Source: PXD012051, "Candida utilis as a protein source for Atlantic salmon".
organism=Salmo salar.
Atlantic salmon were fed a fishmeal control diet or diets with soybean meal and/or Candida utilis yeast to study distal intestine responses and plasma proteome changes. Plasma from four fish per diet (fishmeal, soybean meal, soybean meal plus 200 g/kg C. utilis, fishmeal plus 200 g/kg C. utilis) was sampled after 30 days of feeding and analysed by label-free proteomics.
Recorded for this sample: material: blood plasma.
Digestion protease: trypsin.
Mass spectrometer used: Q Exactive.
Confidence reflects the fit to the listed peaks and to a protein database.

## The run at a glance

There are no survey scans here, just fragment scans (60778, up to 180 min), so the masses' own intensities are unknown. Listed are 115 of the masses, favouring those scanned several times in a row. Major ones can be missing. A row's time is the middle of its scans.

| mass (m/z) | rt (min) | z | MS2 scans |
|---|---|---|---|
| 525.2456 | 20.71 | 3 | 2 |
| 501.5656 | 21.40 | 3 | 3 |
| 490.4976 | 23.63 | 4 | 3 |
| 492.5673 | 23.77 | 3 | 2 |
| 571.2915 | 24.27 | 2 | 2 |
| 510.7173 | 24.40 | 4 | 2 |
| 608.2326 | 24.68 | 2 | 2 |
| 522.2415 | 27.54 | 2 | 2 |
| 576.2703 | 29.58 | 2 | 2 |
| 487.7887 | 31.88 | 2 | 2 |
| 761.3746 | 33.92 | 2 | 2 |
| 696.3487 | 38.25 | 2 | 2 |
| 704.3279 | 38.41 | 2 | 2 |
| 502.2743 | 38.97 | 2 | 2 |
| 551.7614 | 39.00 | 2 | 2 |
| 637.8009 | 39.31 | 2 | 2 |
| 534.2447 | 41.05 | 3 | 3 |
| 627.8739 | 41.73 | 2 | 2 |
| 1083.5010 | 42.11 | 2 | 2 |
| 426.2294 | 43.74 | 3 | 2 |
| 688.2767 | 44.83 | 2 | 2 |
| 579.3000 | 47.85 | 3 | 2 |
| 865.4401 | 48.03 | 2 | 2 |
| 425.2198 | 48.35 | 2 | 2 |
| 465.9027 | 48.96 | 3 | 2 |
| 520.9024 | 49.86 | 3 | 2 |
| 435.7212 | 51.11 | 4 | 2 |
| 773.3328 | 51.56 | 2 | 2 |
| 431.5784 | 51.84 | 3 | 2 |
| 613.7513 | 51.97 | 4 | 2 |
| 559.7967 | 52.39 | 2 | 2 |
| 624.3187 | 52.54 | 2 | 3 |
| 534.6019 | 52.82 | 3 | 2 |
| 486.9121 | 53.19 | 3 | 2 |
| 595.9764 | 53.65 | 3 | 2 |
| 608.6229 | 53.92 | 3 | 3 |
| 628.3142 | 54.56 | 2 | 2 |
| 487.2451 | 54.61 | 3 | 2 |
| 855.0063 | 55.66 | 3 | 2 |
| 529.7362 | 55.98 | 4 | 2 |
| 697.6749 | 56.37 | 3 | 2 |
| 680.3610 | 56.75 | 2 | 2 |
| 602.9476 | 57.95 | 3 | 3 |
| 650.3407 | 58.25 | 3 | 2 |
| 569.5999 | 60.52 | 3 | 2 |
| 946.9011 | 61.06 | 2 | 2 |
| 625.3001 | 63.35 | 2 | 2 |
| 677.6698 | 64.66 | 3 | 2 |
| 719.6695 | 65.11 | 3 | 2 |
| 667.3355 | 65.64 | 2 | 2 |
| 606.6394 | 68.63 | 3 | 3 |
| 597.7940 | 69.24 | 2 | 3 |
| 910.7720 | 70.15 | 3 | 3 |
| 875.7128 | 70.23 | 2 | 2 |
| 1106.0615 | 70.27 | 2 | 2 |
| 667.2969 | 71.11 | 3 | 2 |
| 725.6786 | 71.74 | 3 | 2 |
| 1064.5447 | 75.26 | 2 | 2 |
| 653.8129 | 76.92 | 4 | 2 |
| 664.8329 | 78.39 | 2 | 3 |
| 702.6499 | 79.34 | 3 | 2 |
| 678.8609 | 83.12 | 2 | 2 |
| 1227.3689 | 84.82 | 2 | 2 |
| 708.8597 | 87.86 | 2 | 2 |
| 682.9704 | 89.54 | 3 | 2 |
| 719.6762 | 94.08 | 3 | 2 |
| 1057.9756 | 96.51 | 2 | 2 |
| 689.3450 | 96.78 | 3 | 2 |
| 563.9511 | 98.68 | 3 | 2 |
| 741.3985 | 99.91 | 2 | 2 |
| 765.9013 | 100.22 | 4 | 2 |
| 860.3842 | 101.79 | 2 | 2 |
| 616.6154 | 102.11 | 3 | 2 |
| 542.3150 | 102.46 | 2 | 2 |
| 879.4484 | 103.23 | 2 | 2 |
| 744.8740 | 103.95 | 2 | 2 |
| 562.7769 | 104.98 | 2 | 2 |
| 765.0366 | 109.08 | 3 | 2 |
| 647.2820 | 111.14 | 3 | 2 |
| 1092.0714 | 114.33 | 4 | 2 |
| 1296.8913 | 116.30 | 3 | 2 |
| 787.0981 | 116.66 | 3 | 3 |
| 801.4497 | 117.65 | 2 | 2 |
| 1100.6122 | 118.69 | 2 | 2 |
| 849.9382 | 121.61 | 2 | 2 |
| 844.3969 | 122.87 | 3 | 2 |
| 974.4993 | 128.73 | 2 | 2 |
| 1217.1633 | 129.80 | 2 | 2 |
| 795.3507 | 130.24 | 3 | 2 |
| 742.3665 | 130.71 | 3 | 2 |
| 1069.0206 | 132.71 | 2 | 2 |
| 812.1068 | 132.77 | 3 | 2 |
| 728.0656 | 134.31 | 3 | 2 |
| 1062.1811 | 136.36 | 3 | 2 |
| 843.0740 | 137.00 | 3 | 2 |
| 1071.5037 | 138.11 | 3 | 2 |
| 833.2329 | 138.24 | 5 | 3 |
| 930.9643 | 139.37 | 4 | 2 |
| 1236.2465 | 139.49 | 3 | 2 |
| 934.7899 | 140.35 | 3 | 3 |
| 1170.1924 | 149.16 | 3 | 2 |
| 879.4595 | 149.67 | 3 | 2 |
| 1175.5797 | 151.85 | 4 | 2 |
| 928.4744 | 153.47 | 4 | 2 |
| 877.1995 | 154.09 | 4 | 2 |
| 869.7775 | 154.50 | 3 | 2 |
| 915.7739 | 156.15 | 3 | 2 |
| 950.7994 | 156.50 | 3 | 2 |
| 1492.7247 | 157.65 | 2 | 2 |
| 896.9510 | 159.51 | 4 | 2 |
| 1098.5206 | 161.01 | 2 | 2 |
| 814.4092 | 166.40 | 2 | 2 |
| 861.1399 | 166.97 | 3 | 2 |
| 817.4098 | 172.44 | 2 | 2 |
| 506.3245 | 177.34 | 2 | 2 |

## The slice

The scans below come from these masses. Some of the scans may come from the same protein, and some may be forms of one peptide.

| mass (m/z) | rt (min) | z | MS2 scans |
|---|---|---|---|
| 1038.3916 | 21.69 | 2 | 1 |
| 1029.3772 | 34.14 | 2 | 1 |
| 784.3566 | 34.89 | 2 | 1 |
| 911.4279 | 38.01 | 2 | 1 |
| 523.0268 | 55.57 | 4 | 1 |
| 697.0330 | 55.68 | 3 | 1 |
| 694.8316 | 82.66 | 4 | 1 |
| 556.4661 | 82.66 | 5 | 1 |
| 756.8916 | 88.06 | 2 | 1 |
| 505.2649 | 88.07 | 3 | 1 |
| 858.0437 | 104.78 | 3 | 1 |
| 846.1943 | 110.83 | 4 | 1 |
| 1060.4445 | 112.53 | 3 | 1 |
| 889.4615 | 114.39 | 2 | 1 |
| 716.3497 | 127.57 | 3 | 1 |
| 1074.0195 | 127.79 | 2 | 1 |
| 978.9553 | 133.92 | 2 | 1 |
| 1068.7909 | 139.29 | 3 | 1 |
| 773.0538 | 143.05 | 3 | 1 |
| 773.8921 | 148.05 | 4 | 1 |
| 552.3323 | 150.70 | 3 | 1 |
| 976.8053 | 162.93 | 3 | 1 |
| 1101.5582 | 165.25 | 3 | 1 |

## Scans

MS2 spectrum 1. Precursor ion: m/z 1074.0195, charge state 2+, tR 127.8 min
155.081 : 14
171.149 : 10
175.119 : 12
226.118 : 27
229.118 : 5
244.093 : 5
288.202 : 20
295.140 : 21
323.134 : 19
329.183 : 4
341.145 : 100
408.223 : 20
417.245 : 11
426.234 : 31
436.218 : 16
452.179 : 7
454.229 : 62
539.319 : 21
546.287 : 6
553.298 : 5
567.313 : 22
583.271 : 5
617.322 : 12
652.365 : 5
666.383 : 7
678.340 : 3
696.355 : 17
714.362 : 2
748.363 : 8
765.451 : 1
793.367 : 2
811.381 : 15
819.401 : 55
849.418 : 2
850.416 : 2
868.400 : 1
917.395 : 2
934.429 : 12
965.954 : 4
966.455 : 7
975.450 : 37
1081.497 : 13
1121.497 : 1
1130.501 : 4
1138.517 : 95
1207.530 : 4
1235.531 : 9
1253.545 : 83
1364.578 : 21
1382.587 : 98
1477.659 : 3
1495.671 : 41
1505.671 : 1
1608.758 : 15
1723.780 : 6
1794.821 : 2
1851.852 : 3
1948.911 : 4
Marked peaks:
175.119	y1 +R
288.202	y2 +L
417.245	y3 +E
546.287	y4 +E
617.322	y5 +A
748.363	y6 +M
819.401	y7 +A
934.429	y8 +D
1081.497	y9 +F
1138.517	y10 +G
1253.545	y11 +N[+0.9840]
1382.587	y12 +E
1495.671	y13 +I
1608.758	y14 +L
1723.780	y15 +D
1794.821	y16 +A
1851.852	y17 +G
652.365	b7
765.451	b8 +I
917.395	y8-NH3
1121.497	y10-NH3
1235.531	y11-H2O
1364.578	y12-H2O
1477.659	y13-H2O
171.149	a2
155.081	int PG
226.118	int PGA
229.118	int DL
244.093	int GAD
341.145	int PGAD
454.229	int PGADL
567.313	int PGADLI
Assignment: VVPGADLIEN[+0.9840]GFDAMAEELR (firm)
From: Complement component C6 (CO6, C0H9G0)

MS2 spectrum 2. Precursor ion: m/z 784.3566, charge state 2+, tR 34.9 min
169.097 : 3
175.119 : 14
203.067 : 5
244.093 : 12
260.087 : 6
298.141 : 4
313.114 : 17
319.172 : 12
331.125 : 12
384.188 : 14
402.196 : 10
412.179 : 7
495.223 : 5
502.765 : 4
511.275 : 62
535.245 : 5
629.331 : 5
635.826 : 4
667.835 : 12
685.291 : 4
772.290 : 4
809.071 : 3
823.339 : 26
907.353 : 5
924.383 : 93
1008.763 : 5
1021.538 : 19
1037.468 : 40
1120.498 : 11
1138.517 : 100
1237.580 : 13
Marked peaks:
175.119	y1 +R
319.172	y3 +SG
535.245	y5 +SE
823.339	y7 +C[+57.0215]Q
924.383	y8 +T
1037.468	y9 +I
1138.517	y10 +T
1237.580	y11 +V
244.093	b3 +AGD
331.125	b4 +S
1120.498	b11
907.353	y8-NH3
313.114	b4-H2O
203.067	int DS
260.087	int GDS
Assignment: AGDSVTITC[+57.0215]QSESGR (firm)
From: Vascular cell adhesion protein 1 isoform X1 (LOC106598299, A0A1S3QXK6)

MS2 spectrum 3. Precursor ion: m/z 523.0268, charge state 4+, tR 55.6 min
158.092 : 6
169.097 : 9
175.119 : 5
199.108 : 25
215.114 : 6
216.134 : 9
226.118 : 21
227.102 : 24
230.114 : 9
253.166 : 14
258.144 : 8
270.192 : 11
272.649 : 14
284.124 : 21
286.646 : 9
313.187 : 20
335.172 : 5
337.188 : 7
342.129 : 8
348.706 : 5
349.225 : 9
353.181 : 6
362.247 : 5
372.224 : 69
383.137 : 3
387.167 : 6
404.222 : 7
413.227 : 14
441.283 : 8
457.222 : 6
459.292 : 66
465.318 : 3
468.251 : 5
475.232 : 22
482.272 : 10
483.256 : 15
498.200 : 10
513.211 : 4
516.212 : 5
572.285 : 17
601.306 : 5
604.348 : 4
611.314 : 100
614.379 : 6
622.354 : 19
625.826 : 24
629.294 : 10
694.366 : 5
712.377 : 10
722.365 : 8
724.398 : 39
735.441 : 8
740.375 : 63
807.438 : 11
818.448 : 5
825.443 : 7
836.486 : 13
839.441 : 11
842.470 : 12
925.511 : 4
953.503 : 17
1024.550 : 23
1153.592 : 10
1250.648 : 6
Marked peaks:
459.292	y4
622.354	y5 +Y
735.441	y6 +L
836.486	y7 +T
1024.550	y9 +GM
1153.592	y10 +E
1250.648	y11 +P
625.826	y11 2+
475.232	b4
572.285	b5 +P
286.646	b5 2+
335.172	b6 2+ +P
740.375	b7 +A
839.441	b8 +V
441.283	y4-H2O
604.348	y5-H2O
457.222	b4-H2O
722.365	b7-H2O
712.377	a7
284.124	int PEG
313.187	int PSK
353.181	int SPPA
516.212	int PEGMT
629.294	int PEGMTL
Assignment: KVC[+57.0215]SPPAVPEGMTLYPSKK (firm)
From: Complement component C6 (CO6, C0H9G0)
Apparently also in the isolation window: LRPEDITQIQPQK, charge 3, m/z 522.63; its peaks: b2 270.192, y3 372.224, b5 611.314, b6 724.398, b7 825.443, y7 842.470, b8 953.503

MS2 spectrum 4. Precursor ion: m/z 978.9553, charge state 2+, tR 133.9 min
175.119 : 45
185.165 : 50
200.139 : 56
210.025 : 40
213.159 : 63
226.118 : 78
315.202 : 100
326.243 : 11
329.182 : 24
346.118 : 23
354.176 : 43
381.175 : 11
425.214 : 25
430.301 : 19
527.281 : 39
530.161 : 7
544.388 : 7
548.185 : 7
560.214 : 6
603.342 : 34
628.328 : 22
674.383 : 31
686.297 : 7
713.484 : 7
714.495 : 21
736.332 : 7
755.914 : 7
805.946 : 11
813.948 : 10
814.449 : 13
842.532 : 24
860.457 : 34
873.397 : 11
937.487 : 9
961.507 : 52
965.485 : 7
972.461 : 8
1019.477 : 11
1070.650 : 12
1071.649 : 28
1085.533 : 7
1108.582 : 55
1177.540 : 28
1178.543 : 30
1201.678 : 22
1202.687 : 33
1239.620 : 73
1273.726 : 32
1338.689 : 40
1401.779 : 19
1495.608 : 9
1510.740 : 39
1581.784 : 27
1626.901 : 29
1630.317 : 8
Marked peaks:
175.119	y1 +R
603.342	y5
674.383	y6 +A
860.457	y7 +W
961.507	y8 +T
1108.582	y9 +F
1239.620	y10 +M
1338.689	y11 +V
1510.740	y13 +GD
1581.784	y14 +A
346.118	int GC[+57.0215]AG
Assignment: ASGC[+57.0215]AGDVMFTWASLLDR (firm)
From: Vascular cell adhesion protein 1 isoform X1 (LOC106598299, A0A1S3QXK6)
Apparently also in the isolation window: NITPQQAMEVEGLLLGLK, charge 2, m/z 977.54; its peaks: b3 329.182, y4 430.301, y8 842.532, y10 1070.650

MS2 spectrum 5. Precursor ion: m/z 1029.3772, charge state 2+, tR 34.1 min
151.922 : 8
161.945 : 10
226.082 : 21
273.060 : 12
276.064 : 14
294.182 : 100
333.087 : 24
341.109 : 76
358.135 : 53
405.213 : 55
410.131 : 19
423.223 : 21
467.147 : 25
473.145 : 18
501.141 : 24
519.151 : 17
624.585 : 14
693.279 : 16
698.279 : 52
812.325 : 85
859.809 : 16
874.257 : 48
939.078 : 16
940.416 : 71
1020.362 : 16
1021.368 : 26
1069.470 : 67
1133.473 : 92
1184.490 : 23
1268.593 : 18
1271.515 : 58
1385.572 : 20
Marked peaks:
294.182	y2 +FK
423.223	y3 +E
698.279	y5 +C[+57.0215]D
812.325	y6 +N
940.416	y7 +K
1069.470	y8 +E
1184.490	y9 +D
1271.515	y10 +S
1385.572	y11 +N
693.279	y11 2+
226.082	b2 +[-17.0265]-QN
341.109	b3 +D
501.141	b4 +C[+57.0215]
874.257	b8
405.213	y3-H2O
473.145	a4
1020.362	precursor-H2O 2+
276.064	int DC[+57.0215]
333.087	int DC[+57.0215]G
519.151	int NC[+57.0215]DE
Assignment: [-17.0265]-QNDC[+57.0215]GDNSDEKNC[+57.0215]DEFK (firm)
From: Complement component C6 (CO6, C0H9G0)

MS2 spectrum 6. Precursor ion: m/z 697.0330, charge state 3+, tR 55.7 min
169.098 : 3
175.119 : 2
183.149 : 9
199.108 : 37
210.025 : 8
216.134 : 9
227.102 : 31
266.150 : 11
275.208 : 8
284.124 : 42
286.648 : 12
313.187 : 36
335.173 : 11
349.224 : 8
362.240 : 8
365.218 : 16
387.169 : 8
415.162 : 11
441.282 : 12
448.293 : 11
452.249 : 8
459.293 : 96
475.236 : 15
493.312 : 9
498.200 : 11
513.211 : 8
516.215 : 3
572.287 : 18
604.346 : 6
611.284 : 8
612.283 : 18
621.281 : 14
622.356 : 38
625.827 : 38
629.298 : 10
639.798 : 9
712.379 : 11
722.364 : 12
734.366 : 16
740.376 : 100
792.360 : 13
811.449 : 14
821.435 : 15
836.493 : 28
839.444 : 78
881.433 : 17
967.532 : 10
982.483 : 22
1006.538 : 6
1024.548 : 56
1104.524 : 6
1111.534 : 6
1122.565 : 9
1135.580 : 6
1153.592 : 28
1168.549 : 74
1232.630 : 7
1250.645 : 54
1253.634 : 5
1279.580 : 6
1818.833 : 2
The same neutral mass as scan 3, in a different charge state and at about the same time. The peaks in common include scan 3's b8, y4, y5, y7, y9, y10, y11 and y11 2+.
Marked peaks:
275.208	y2 +KK
362.240	y3 +S
459.293	y4 +P
622.356	y5 +Y
836.493	y7 +TL
967.532	y8 +M
1024.548	y9 +G
1153.592	y10 +E
1250.645	y11 +P
625.827	y11 2+
475.236	b4
572.287	b5 +P
286.648	b5 2+
335.173	b6 2+ +P
740.376	b7 +A
839.444	b8 +V
1122.565	b11 +PEG
734.366	b14 2+ +MTL
441.282	y4-H2O
604.346	y5-H2O
1006.538	y9-H2O
1135.580	y10-H2O
1232.630	y11-H2O
722.364	b7-H2O
821.435	b8-H2O
712.379	a7
811.449	a8
169.098	int PA
199.108	int PE-CO
216.134	int SK
227.102	int PE
266.150	int PPA
284.124	int PEG
313.187	int PSK
365.218	int PPAV
415.162	int PEGM
516.215	int PEGMT
629.298	int PEGMTL
Assignment: KVC[+57.0215]SPPAVPEGMTLYPSKK (firm)
From: Complement component C6 (CO6, C0H9G0)

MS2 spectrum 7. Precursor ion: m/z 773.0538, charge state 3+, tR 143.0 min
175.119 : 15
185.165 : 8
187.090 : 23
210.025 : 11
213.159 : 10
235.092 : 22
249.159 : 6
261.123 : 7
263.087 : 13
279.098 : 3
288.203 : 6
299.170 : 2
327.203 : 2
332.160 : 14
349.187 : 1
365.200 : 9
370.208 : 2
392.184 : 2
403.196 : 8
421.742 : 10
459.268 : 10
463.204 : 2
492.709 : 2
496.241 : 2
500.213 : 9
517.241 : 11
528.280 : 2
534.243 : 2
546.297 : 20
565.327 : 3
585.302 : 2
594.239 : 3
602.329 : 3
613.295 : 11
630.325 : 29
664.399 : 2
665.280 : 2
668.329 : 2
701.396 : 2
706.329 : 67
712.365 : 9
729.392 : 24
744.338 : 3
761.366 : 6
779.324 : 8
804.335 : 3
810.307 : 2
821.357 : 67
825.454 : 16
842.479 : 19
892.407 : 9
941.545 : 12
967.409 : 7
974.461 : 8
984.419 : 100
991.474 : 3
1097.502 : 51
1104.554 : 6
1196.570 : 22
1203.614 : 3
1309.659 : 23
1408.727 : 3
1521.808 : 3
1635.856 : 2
Marked peaks:
175.119	y1 +R
288.203	y2 +L
459.268	y4 +GN
546.297	y5 +S
706.329	y6 +C[+57.0215]
821.357	y7 +D
984.419	y8 +Y
492.709	y8 2+
1097.502	y9 +L
1196.570	y10 +V
1309.659	y11 +L
1408.727	y12 +V
1521.808	y13 +L
1635.856	y14 +N
263.087	b2 +MM
804.335	y7-NH3
235.092	a2
185.165	int LV-CO
213.159	int LV
279.098	int YD
299.170	int ANL
327.203	int NLV
370.208	int AANL
392.184	int LYD
Assignment: MMP[+15.9949]YAANLVLVLYDC[+57.0215]SGNLR as its M+1 isotope (tentative); MM[+15.9949]PYAANLVLVLYDC[+57.0215]SGNLR as its M+1 isotope (speculative); M[+15.9949]MPYAANLVLVLYDC[+57.0215]SGNLR as its M+1 isotope (speculative)
The fragments leave the site open.
From: Multiple inositol polyphosphate phosphatase 1 (LOC106577007, A0A1S3N500)

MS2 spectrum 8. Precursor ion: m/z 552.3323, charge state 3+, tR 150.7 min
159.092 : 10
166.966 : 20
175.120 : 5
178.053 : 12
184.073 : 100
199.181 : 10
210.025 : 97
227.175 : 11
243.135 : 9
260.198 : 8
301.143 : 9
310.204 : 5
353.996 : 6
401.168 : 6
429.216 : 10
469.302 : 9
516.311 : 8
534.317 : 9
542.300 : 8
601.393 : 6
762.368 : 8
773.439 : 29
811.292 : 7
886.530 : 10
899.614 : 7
Marked peaks:
260.198	y2 +LK
601.393	y5 +EVL
773.439	y7 +GD
886.530	y8 +L
227.175	b2 +LI
469.302	b4 +IE
199.181	a2
401.168	int GDEV
429.216	int IEW
542.300	int IIEW
159.092	imm W
Assignment: LIIEWLLGDEVLLK as its M+1 isotope (good)
From: Vascular cell adhesion protein 1 isoform X1 (LOC106598299, A0A1S3QXK6)

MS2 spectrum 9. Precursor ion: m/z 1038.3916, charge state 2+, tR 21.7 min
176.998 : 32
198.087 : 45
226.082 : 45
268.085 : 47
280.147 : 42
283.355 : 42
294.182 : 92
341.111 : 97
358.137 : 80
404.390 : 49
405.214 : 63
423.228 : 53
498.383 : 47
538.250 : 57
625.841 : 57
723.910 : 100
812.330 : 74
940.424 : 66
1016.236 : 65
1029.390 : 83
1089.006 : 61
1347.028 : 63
Marked peaks:
294.182	y2 +FK
423.228	y3 +E
538.250	y4 +D
812.330	y6 +NC[+57.0215]
940.424	y7 +K
358.137	b3 +QND
405.214	y3-H2O
226.082	b2-NH3
341.111	b3-NH3
1029.390	precursor-NH3 2+
Assignment: QNDC[+57.0215]GDNSDEKNC[+57.0215]DEFK as its M+1 isotope (good)
From: Complement component C6 (CO6, C0H9G0)

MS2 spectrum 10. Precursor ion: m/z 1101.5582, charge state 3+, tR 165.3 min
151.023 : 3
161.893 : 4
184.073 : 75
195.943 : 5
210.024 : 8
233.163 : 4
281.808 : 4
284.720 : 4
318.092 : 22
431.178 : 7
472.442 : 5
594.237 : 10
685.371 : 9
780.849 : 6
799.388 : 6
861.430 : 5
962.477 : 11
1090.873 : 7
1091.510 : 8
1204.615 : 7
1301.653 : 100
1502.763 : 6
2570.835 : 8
Marked peaks:
685.371	y5
962.477	y7 +YN
1091.510	y8 +E
1204.615	y9 +L
1301.653	y10 +P
318.092	b3 +DSD
431.178	b4 +L
594.237	b5 +Y
Assignment: DSDLYLTENFLQFLTSLPLEYNYALYR as its M+1 isotope (good); DSDLYLTEN[+0.9840]FLQFLTSLPLEYNYALYR (speculative)
Deamidation and a 13C precursor both add about 1 Da.
From: Complement component C6 (CO6, C0H9G0)

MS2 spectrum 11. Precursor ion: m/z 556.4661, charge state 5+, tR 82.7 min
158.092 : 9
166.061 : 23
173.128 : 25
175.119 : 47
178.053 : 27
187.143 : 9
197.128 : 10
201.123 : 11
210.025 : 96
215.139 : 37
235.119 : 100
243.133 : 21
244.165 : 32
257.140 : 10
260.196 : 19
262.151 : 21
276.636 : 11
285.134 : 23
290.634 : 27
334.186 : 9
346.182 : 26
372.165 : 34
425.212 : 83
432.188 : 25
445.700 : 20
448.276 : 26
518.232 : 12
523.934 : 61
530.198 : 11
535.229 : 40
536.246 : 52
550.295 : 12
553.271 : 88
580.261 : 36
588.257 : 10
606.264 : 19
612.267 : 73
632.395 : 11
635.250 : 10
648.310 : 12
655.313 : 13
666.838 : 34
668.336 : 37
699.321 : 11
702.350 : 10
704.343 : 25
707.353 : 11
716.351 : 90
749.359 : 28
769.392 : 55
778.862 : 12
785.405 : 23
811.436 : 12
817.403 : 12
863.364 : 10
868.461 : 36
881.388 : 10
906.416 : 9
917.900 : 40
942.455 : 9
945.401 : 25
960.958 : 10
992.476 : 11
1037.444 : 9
Marked peaks:
175.119	y1 +R
262.151	y2 +S
425.212	y3 +Y
553.271	y4 +Q
285.134	b2 +HF
580.261	b5 +GTH
290.634	b5 2+
372.165	b6 2+ +Y
445.700	b7 2+ +F
917.900	b17 2+
612.267	b17 3+
158.092	y1-NH3
536.246	y4-NH3
257.140	a2
Assignment: HFGTHYFGSGTLGGHYDLLYQYSR as its M+2 isotope (good)
From: Complement component C6 (CO6, C0H9G0)

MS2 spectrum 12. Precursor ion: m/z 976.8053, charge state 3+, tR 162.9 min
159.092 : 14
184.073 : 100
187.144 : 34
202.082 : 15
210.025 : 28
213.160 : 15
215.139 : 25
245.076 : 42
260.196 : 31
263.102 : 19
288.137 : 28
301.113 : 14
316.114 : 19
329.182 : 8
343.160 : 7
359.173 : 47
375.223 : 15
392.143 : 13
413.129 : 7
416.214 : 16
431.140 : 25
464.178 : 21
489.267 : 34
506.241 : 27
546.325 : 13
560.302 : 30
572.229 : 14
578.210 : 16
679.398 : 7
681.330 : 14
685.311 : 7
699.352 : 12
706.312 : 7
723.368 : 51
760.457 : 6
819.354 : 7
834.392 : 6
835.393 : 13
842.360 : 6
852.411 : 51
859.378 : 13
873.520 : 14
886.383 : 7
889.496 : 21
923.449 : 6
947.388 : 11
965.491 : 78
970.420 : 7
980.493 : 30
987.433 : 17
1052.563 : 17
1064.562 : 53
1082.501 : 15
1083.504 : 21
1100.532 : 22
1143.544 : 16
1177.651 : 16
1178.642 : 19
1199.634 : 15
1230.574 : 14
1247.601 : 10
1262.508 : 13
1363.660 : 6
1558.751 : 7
Marked peaks:
260.196	y2 +LK
375.223	y3 +D
489.267	y4 +N
560.302	y5 +A
723.368	y6 +Y
852.411	y7 +E
965.491	y8 +L
1064.562	y9 +V
1177.651	y10 +L
215.139	b2 +TI
329.182	b3 +N
416.214	b4 +S
699.352	b6 +PW
859.378	b7 +C[+57.0215]
987.433	b8 +Q
1100.532	b9 +L
1247.601	b10 +F
834.392	y7-H2O
835.393	y7-NH3
681.330	b6-H2O
842.360	b7-NH3
970.420	b8-NH3
1082.501	b9-H2O
1083.504	b9-NH3
1230.574	b10-NH3
187.144	a2
184.073	int NS-H2O
202.082	int NS
213.160	int LV
245.076	int DE
263.102	int FD
301.113	int AND
316.114	int DEA
343.160	int NDL
392.143	int FDE
431.140	int DEAD
464.178	int YAND
572.229	int PWC[+57.0215]Q
685.311	int PWC[+57.0215]QL
159.092	imm W
Assignment: TINSPWC[+57.0215]QLFDEADALVLEYANDLK as its M+3 isotope (firm)
From: Multiple inositol polyphosphate phosphatase 1 (LOC106577007, A0A1S3N500)

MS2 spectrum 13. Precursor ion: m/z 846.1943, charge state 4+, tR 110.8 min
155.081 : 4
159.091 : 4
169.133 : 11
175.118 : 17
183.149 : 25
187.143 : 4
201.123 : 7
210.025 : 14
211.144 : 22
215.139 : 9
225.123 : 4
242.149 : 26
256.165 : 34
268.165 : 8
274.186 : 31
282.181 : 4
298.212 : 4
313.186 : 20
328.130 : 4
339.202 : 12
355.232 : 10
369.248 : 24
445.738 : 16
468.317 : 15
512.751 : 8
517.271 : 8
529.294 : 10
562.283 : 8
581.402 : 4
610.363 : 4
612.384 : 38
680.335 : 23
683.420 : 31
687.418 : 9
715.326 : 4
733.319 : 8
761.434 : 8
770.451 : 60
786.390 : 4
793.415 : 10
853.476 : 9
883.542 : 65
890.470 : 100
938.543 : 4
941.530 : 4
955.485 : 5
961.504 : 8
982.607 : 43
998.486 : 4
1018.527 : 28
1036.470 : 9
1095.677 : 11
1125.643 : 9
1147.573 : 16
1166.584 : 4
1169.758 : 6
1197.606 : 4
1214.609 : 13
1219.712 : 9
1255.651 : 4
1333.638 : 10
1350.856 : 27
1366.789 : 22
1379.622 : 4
Marked peaks:
175.118	y1 +R
274.186	y2 +V
517.271	y4 +QD
680.335	y5 +Y
793.415	y6 +L
890.470	y7 +P
445.738	y7 2+
961.504	y8 +A
1018.527	y9 +G
1147.573	y10 +E
1333.638	y12 +GE
242.149	b2 +LQ
313.186	b3 +A
938.543	b8
1219.712	b11 +PLA
610.363	b11 2+
1366.789	b12 +F
225.123	b2-NH3
268.165	int PGL
282.181	int PLA
298.212	int ALL
339.202	int PGLA
Assignment: LQALLNERPLAFPGLATNQGEEGAPLYQDVR as its M+1 isotope (fair); LQALLNERPLAFPGLATN[+0.9840]QGEEGAPLYQDVR (speculative)
Deamidation and a 13C precursor both add about 1 Da.
From: Multiple inositol polyphosphate phosphatase 1 (LOC106577007, A0A1S3N500)

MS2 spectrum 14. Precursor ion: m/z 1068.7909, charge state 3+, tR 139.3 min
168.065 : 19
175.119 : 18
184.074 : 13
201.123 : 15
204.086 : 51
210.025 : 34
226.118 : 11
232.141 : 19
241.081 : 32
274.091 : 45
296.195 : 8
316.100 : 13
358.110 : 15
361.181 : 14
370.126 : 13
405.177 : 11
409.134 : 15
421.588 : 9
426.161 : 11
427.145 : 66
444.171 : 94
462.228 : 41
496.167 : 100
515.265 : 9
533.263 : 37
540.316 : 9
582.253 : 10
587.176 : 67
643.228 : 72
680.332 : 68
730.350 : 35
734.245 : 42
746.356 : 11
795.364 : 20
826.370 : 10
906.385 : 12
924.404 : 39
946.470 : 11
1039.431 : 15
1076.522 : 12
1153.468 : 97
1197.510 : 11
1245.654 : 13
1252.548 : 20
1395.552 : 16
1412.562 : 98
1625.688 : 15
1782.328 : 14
Marked peaks:
175.119	y1 +R
232.141	y2 +G
361.181	y3 +E
462.228	y4 +T
533.263	y5 +A
680.332	y6 +F
795.364	y7 +D
924.404	y8 +E
1039.431	y9 +D
1153.468	y10 +N
1252.548	y11 +V
1412.562	y12 +C[+57.0215]
1625.688	y14 +NV
241.081	b2 +[-17.0265]-QE
370.126	b3 +E
427.145	b4 +G
587.176	b5 +C[+57.0215]
734.245	b6 +F
515.265	y5-H2O
906.385	y8-H2O
1395.552	y12-NH3
409.134	b4-H2O
201.123	int IS
405.177	int FQE
Assignment: [-17.0265]-QEEGC[+57.0215]FISIFQEQNVC[+57.0215]VNDEDFATEGR (firm)
From: Complement component C6 (CO6, C0H9G0)

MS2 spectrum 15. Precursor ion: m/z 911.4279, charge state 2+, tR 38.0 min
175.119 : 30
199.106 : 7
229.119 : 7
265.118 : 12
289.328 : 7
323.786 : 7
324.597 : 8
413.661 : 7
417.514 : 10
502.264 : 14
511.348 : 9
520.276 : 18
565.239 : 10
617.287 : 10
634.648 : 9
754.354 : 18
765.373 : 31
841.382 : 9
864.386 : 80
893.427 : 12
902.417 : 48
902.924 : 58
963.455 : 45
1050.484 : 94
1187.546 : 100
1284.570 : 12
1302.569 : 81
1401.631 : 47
Marked peaks:
175.119	y1 +R
565.239	y4 +C[+57.0215]TE
864.386	y7 +GLE
963.455	y8 +V
1050.484	y9 +S
1187.546	y10 +H
1302.569	y11 +D
1401.631	y12 +V
765.373	y13 2+ +K
520.276	b4
1284.570	y11-H2O
502.264	b4-H2O
617.287	b5-H2O
754.354	b6-H2O
841.382	b7-H2O
265.118	a2
902.417	precursor-H2O 2+
902.924	precursor-H2O 2+ isotope
Assignment: EYKVDHSVGLEC[+57.0215]TER (firm)
From: Complement component C6 (CO6, C0H9G0)

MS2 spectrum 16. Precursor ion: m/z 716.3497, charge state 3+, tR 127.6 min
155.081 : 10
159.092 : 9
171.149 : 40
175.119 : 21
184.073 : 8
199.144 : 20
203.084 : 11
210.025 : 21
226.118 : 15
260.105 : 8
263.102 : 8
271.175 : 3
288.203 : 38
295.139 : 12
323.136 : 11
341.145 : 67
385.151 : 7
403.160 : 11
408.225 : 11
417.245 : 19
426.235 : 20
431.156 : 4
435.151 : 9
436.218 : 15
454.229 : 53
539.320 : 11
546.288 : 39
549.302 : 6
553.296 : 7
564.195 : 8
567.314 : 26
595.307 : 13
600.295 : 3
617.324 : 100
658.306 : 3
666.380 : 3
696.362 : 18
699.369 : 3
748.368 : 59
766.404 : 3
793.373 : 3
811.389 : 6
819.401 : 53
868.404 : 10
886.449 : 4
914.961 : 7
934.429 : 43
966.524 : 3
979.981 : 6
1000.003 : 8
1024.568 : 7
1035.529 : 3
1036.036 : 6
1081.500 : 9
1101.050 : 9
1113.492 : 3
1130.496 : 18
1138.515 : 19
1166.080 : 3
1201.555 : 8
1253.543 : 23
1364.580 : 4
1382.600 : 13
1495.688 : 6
Same neutral mass as scan 1, at another charge and at about the same time. Recurring here: scan 1's y4, y5, y6, y7, y8, y9, y10 and y11.
Marked peaks:
175.119	y1 +R
288.203	y2 +L
417.245	y3 +E
546.288	y4 +E
617.324	y5 +A
748.368	y6 +M
819.401	y7 +A
934.429	y8 +D
1081.500	y9 +F
1138.515	y10 +G
1253.543	y11 +N[+0.9840]
199.144	b2 +VV
271.175	y2-NH3
600.295	y5-NH3
1364.580	y12-H2O
171.149	a2
155.081	int PG
203.084	int AM
226.118	int PGA
263.102	int FD
341.145	int PGAD
435.151	int N[+0.9840]GFD
454.229	int PGADL
567.314	int PGADLI
Assignment: VVPGADLIEN[+0.9840]GFDAMAEELR (firm)
From: Complement component C6 (CO6, C0H9G0)

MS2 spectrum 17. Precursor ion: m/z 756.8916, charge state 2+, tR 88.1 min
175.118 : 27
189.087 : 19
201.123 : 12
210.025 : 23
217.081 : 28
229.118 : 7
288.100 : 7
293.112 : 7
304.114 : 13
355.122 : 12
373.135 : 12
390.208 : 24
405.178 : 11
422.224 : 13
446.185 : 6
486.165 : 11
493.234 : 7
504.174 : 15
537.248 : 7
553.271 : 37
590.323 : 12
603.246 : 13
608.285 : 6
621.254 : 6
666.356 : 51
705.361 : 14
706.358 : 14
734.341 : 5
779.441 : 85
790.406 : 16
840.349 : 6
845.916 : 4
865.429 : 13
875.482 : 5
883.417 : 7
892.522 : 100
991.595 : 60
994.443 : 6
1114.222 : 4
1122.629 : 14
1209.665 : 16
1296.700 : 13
Marked peaks:
175.118	y1 +R
390.208	y3 +SQ
553.271	y4 +Y
666.356	y5 +I
779.441	y6 +I
892.522	y7 +I
991.595	y8 +V
1122.629	y9 +M
1209.665	y10 +S
1296.700	y11 +S
217.081	b2 +SE
304.114	b3 +S
621.254	b6 +SMV
734.341	b7 +I
373.135	b4-H2O
504.174	b5-H2O
603.246	b6-H2O
189.087	a2
405.178	int SSMV
Assignment: SESSMVIIIYSQR (firm)
From: Complement component C6 (CO6, C0H9G0)

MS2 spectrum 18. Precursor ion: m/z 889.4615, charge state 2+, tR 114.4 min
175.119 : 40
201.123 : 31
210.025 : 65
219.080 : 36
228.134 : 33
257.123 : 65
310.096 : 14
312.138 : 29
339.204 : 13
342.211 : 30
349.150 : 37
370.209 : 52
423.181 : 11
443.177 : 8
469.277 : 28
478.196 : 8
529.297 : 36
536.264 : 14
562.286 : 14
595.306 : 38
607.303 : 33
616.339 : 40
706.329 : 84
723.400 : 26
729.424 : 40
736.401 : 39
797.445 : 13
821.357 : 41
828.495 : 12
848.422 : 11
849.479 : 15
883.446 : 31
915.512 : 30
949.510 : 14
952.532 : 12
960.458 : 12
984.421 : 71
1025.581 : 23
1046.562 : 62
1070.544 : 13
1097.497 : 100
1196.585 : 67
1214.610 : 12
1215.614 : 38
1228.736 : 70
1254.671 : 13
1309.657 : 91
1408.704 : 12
Marked peaks:
175.119	y1 +R
706.329	y6
821.357	y7 +D
984.421	y8 +Y
1097.497	y9 +L
1309.657	y11 +LV
257.123	b3 +AAN
370.209	b4 +L
469.277	b5 +V
1215.614	b11-NH3
342.211	a4
228.134	int NL
Assignment: AANLVLVLYDC[+57.0215]SGNLR (firm)
From: Multiple inositol polyphosphate phosphatase 1 (LOC106577007, A0A1S3N500)

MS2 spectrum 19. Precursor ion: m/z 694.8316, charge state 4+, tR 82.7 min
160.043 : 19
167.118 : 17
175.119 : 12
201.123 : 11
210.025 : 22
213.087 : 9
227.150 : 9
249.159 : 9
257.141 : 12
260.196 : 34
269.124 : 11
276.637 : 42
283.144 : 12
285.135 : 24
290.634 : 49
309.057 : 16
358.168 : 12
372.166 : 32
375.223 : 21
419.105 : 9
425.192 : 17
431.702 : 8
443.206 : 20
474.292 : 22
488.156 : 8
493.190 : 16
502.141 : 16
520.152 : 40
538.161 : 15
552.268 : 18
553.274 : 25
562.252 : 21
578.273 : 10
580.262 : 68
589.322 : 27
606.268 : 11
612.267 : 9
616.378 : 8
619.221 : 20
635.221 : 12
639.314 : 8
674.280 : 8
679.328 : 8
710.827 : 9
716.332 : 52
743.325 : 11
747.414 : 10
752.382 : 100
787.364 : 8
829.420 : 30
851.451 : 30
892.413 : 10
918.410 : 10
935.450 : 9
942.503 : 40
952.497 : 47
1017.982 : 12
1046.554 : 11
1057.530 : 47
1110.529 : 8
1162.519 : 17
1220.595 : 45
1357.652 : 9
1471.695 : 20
Marked peaks:
175.119	y1 +R
553.274	y4 +QYS
716.332	y5 +Y
829.420	y6 +L
942.503	y7 +L
1057.530	y8 +D
1220.595	y9 +Y
1357.652	y10 +H
679.328	y10 2+
1471.695	y12 +GG
285.135	b2 +HF
443.206	b4 +GT
580.262	b5 +H
290.634	b5 2+
743.325	b6 +Y
372.166	b6 2+
612.267	b17 3+
935.450	y17-NH3 2+
425.192	b4-H2O
562.252	b5-H2O
257.141	a2
552.268	a5
Assignment: HFGTHYFGSGTLGGHYDLLYQYSR (firm)
From: Complement component C6 (CO6, C0H9G0)

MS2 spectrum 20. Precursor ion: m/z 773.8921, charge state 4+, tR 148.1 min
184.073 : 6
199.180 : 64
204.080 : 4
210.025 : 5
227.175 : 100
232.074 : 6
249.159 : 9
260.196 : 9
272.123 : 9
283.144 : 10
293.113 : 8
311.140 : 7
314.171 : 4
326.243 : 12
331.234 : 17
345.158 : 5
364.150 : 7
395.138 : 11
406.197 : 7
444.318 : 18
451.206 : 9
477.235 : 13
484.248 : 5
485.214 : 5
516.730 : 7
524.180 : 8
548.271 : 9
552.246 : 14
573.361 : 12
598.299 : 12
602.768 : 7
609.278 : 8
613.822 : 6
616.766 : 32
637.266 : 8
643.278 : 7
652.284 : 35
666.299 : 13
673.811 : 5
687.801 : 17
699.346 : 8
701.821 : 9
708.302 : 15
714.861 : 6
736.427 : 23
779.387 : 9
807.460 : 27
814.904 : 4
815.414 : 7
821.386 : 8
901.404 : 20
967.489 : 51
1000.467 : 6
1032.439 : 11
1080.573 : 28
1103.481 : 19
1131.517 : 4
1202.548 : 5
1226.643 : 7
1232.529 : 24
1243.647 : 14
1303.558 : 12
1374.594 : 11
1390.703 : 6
Marked peaks:
260.196	y2 +IK
331.234	y3 +A
444.318	y4 +L
573.361	y5 +E
736.427	y6 +Y
807.460	y7 +A
967.489	y8 +C[+57.0215]
484.248	y8 2+
1080.573	y9 +L
1243.647	y10 +Y
1390.703	y11 +F
227.175	b2 +LL
326.243	b3 +V
1226.643	b11
613.822	b11 2+
714.861	b13 2+ +MA
779.387	b14 2+ +E
814.904	b15 2+ +A
199.180	a2
204.080	int C[+57.0215]A-CO
232.074	int C[+57.0215]A
272.123	int AEA
283.144	int FY-CO
293.113	int YE
311.140	int FY
314.171	int ELA
345.158	int LC[+57.0215]A
364.150	int AYE
395.138	int C[+57.0215]AY
406.197	int YEL
477.235	int AYEL
485.214	int PYSH
524.180	int C[+57.0215]AYE
598.299	int PYSHI
699.346	int PYSHIT
Assignment: LLVPYSHITSDMAEAAFYLC[+57.0215]AYELAIK as its M+3 isotope (firm)
From: Multiple inositol polyphosphate phosphatase 1 (LOC106577007, A0A1S3N500)

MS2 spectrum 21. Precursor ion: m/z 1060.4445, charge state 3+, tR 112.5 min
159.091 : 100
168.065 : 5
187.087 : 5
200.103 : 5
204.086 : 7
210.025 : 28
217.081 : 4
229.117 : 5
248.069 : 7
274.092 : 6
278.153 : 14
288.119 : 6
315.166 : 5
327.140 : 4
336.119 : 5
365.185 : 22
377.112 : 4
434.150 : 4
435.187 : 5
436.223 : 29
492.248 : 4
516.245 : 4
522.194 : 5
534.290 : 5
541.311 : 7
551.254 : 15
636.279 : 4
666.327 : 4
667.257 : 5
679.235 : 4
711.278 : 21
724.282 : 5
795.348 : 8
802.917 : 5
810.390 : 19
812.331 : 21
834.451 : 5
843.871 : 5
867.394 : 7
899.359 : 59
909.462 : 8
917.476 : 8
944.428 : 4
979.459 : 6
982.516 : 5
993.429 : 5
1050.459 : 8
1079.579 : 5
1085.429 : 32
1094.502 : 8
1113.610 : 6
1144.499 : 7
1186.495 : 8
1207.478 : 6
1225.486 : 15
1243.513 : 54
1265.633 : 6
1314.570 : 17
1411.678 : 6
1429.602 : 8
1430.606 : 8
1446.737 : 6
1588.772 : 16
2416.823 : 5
Marked peaks:
278.153	y2 +MK
365.185	y3 +S
436.223	y4 +A
551.254	y5 +D
711.278	y6 +C[+57.0215]
812.331	y7 +T
899.359	y8 +S
1085.429	y9 +W
1186.495	y10 +T
1243.513	y11 +G
1429.602	y12 +W
315.166	b3 +AKD
795.348	b7
979.459	b9 +AI
1094.502	b10 +D
1314.570	b12 +GY
1225.486	y11-H2O
217.081	int SE
229.117	int ID
248.069	int SC[+57.0215]
288.119	int SEA
336.119	int DGY
377.112	int TC[+57.0215]D
434.150	int WSC[+57.0215]
159.091	imm W
1430.606	y12 isotope
Assignment: AKDYTSEAIDGYWSC[+57.0215]WGTWSTC[+57.0215]DASMK as its M+3 isotope (firm)
From: Complement component C6 (CO6, C0H9G0)

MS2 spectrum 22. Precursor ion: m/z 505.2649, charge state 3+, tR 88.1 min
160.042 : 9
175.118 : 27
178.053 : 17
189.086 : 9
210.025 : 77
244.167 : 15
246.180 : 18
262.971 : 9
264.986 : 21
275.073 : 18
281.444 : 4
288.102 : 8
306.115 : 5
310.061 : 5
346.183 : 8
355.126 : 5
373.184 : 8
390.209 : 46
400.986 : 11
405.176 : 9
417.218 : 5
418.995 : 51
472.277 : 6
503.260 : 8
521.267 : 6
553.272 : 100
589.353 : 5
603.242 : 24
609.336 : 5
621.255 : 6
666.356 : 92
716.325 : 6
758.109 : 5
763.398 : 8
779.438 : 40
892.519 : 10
Marked peaks:
175.118	y1 +R
390.209	y3 +SQ
553.272	y4 +Y
666.356	y5 +I
779.438	y6 +I
892.519	y7 +I
621.255	b6
373.184	y3-NH3
603.242	b6-H2O
716.325	b7-H2O
189.086	a2
405.176	int SSMV
Assignment: SESSMVIIIYSQR as its M+1 isotope (firm)
From: Complement component C6 (CO6, C0H9G0)

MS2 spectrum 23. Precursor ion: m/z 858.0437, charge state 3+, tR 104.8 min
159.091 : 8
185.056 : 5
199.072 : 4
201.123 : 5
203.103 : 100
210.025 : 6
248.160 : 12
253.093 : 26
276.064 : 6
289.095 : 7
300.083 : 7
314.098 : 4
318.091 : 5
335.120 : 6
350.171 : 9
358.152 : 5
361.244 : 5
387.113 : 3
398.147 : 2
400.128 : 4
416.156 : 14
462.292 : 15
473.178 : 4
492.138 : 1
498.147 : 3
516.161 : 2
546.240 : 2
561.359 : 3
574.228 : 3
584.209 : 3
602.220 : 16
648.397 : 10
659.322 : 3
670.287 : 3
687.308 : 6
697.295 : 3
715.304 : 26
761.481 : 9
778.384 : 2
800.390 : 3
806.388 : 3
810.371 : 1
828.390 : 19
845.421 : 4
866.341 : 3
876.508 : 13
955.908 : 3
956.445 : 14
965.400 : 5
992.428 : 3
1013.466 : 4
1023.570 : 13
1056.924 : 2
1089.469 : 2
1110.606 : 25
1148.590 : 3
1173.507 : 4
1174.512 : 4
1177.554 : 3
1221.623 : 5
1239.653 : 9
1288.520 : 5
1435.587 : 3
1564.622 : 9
Marked peaks:
203.103	y2 +PS
350.171	y3 +F
253.093	b2 +DH
416.156	b3 +Y
473.178	b4 +G
602.220	b5 +E
715.304	b6 +L
358.152	b6 2+
828.390	b7 +L
956.445	b8 +Q
1013.466	b9 +G
1173.507	b10 +C[+57.0215]
1288.520	b11 +D
1435.587	b12 +F
1564.622	b13 +E
398.147	b3-H2O
584.209	b5-H2O
697.295	b6-H2O
810.371	b7-H2O
574.228	a5
687.308	a6
800.390	a7
276.064	int C[+57.0215]D
289.095	int C[+57.0215]Q
1174.512	b10 isotope
Assignment: DHYGELLQGC[+57.0215]DFEKEC[+57.0215]QLFPS (firm)
From: Multiple inositol polyphosphate phosphatase 1 (LOC106577007, A0A1S3N500)

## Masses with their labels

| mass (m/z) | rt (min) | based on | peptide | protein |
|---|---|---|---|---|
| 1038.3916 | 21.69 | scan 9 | QNDC[+57.0215]GDNSDEKNC[+57.0215]DEFK as its M+1 isotope | CO6 |
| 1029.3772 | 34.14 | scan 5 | [-17.0265]-QNDC[+57.0215]GDNSDEKNC[+57.0215]DEFK | CO6 |
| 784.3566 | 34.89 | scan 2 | AGDSVTITC[+57.0215]QSESGR | Vascular cell adhesion protein 1 isoform X1 (A0A1S3QXK6) |
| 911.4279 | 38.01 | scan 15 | EYKVDHSVGLEC[+57.0215]TER | CO6 |
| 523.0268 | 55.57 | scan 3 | KVC[+57.0215]SPPAVPEGMTLYPSKK | CO6 |
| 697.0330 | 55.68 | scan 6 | KVC[+57.0215]SPPAVPEGMTLYPSKK | CO6 |
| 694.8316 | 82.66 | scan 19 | HFGTHYFGSGTLGGHYDLLYQYSR | CO6 |
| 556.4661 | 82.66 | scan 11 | HFGTHYFGSGTLGGHYDLLYQYSR as its M+2 isotope | CO6 |
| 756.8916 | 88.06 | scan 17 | SESSMVIIIYSQR | CO6 |
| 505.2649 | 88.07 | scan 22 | SESSMVIIIYSQR as its M+1 isotope | CO6 |
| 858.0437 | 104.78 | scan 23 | DHYGELLQGC[+57.0215]DFEKEC[+57.0215]QLFPS | Multiple inositol polyphosphate phosphatase 1 (A0A1S3N500) |
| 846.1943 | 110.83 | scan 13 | LQALLNERPLAFPGLATNQGEEGAPLYQDVR as its M+1 isotope (uncertain) | Multiple inositol polyphosphate phosphatase 1 (A0A1S3N500) |
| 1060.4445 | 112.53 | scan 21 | AKDYTSEAIDGYWSC[+57.0215]WGTWSTC[+57.0215]DASMK as its M+3 isotope | CO6 |
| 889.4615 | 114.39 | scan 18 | AANLVLVLYDC[+57.0215]SGNLR | Multiple inositol polyphosphate phosphatase 1 (A0A1S3N500) |
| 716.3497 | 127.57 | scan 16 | VVPGADLIEN[+0.9840]GFDAMAEELR | CO6 |
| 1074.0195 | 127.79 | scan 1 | VVPGADLIEN[+0.9840]GFDAMAEELR | CO6 |
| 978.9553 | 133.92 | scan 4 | ASGC[+57.0215]AGDVMFTWASLLDR | Vascular cell adhesion protein 1 isoform X1 (A0A1S3QXK6) |
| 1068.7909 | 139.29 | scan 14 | [-17.0265]-QEEGC[+57.0215]FISIFQEQNVC[+57.0215]VNDEDFATEGR | CO6 |
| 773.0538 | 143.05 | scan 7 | MMP[+15.9949]YAANLVLVLYDC[+57.0215]SGNLR as its M+1 isotope (site uncertain) | Multiple inositol polyphosphate phosphatase 1 (A0A1S3N500) |
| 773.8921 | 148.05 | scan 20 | LLVPYSHITSDMAEAAFYLC[+57.0215]AYELAIK as its M+3 isotope | Multiple inositol polyphosphate phosphatase 1 (A0A1S3N500) |
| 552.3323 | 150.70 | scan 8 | LIIEWLLGDEVLLK as its M+1 isotope | Vascular cell adhesion protein 1 isoform X1 (A0A1S3QXK6) |
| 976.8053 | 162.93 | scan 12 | TINSPWC[+57.0215]QLFDEADALVLEYANDLK as its M+3 isotope | Multiple inositol polyphosphate phosphatase 1 (A0A1S3N500) |
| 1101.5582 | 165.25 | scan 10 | DSDLYLTENFLQFLTSLPLEYNYALYR as its M+1 isotope | CO6 |

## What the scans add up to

- Scans 1, 3, 5, 6, 9, 10, 11, 14, 15, 16, 17, 19, 21 and 22: 9 peptides of Complement component C6 (CO6, C0H9G0). These scans cover residues 161-177, 186-205, 333-359, 364-387, 406-418, 560-586, 611-637 and 706-739 of its 940 residues.
- Scans 2, 4 and 8: 3 peptides of Vascular cell adhesion protein 1 isoform X1 (LOC106598299, A0A1S3QXK6). These scans cover residues 73-90, 175-188 and 344-358 of its 646 residues.
- Scans 7, 12, 13, 18, 20 and 23: 6 peptides of Multiple inositol polyphosphate phosphatase 1 (LOC106577007, A0A1S3N500). These scans cover residues 250-301 and 389-460 of its 461 residues.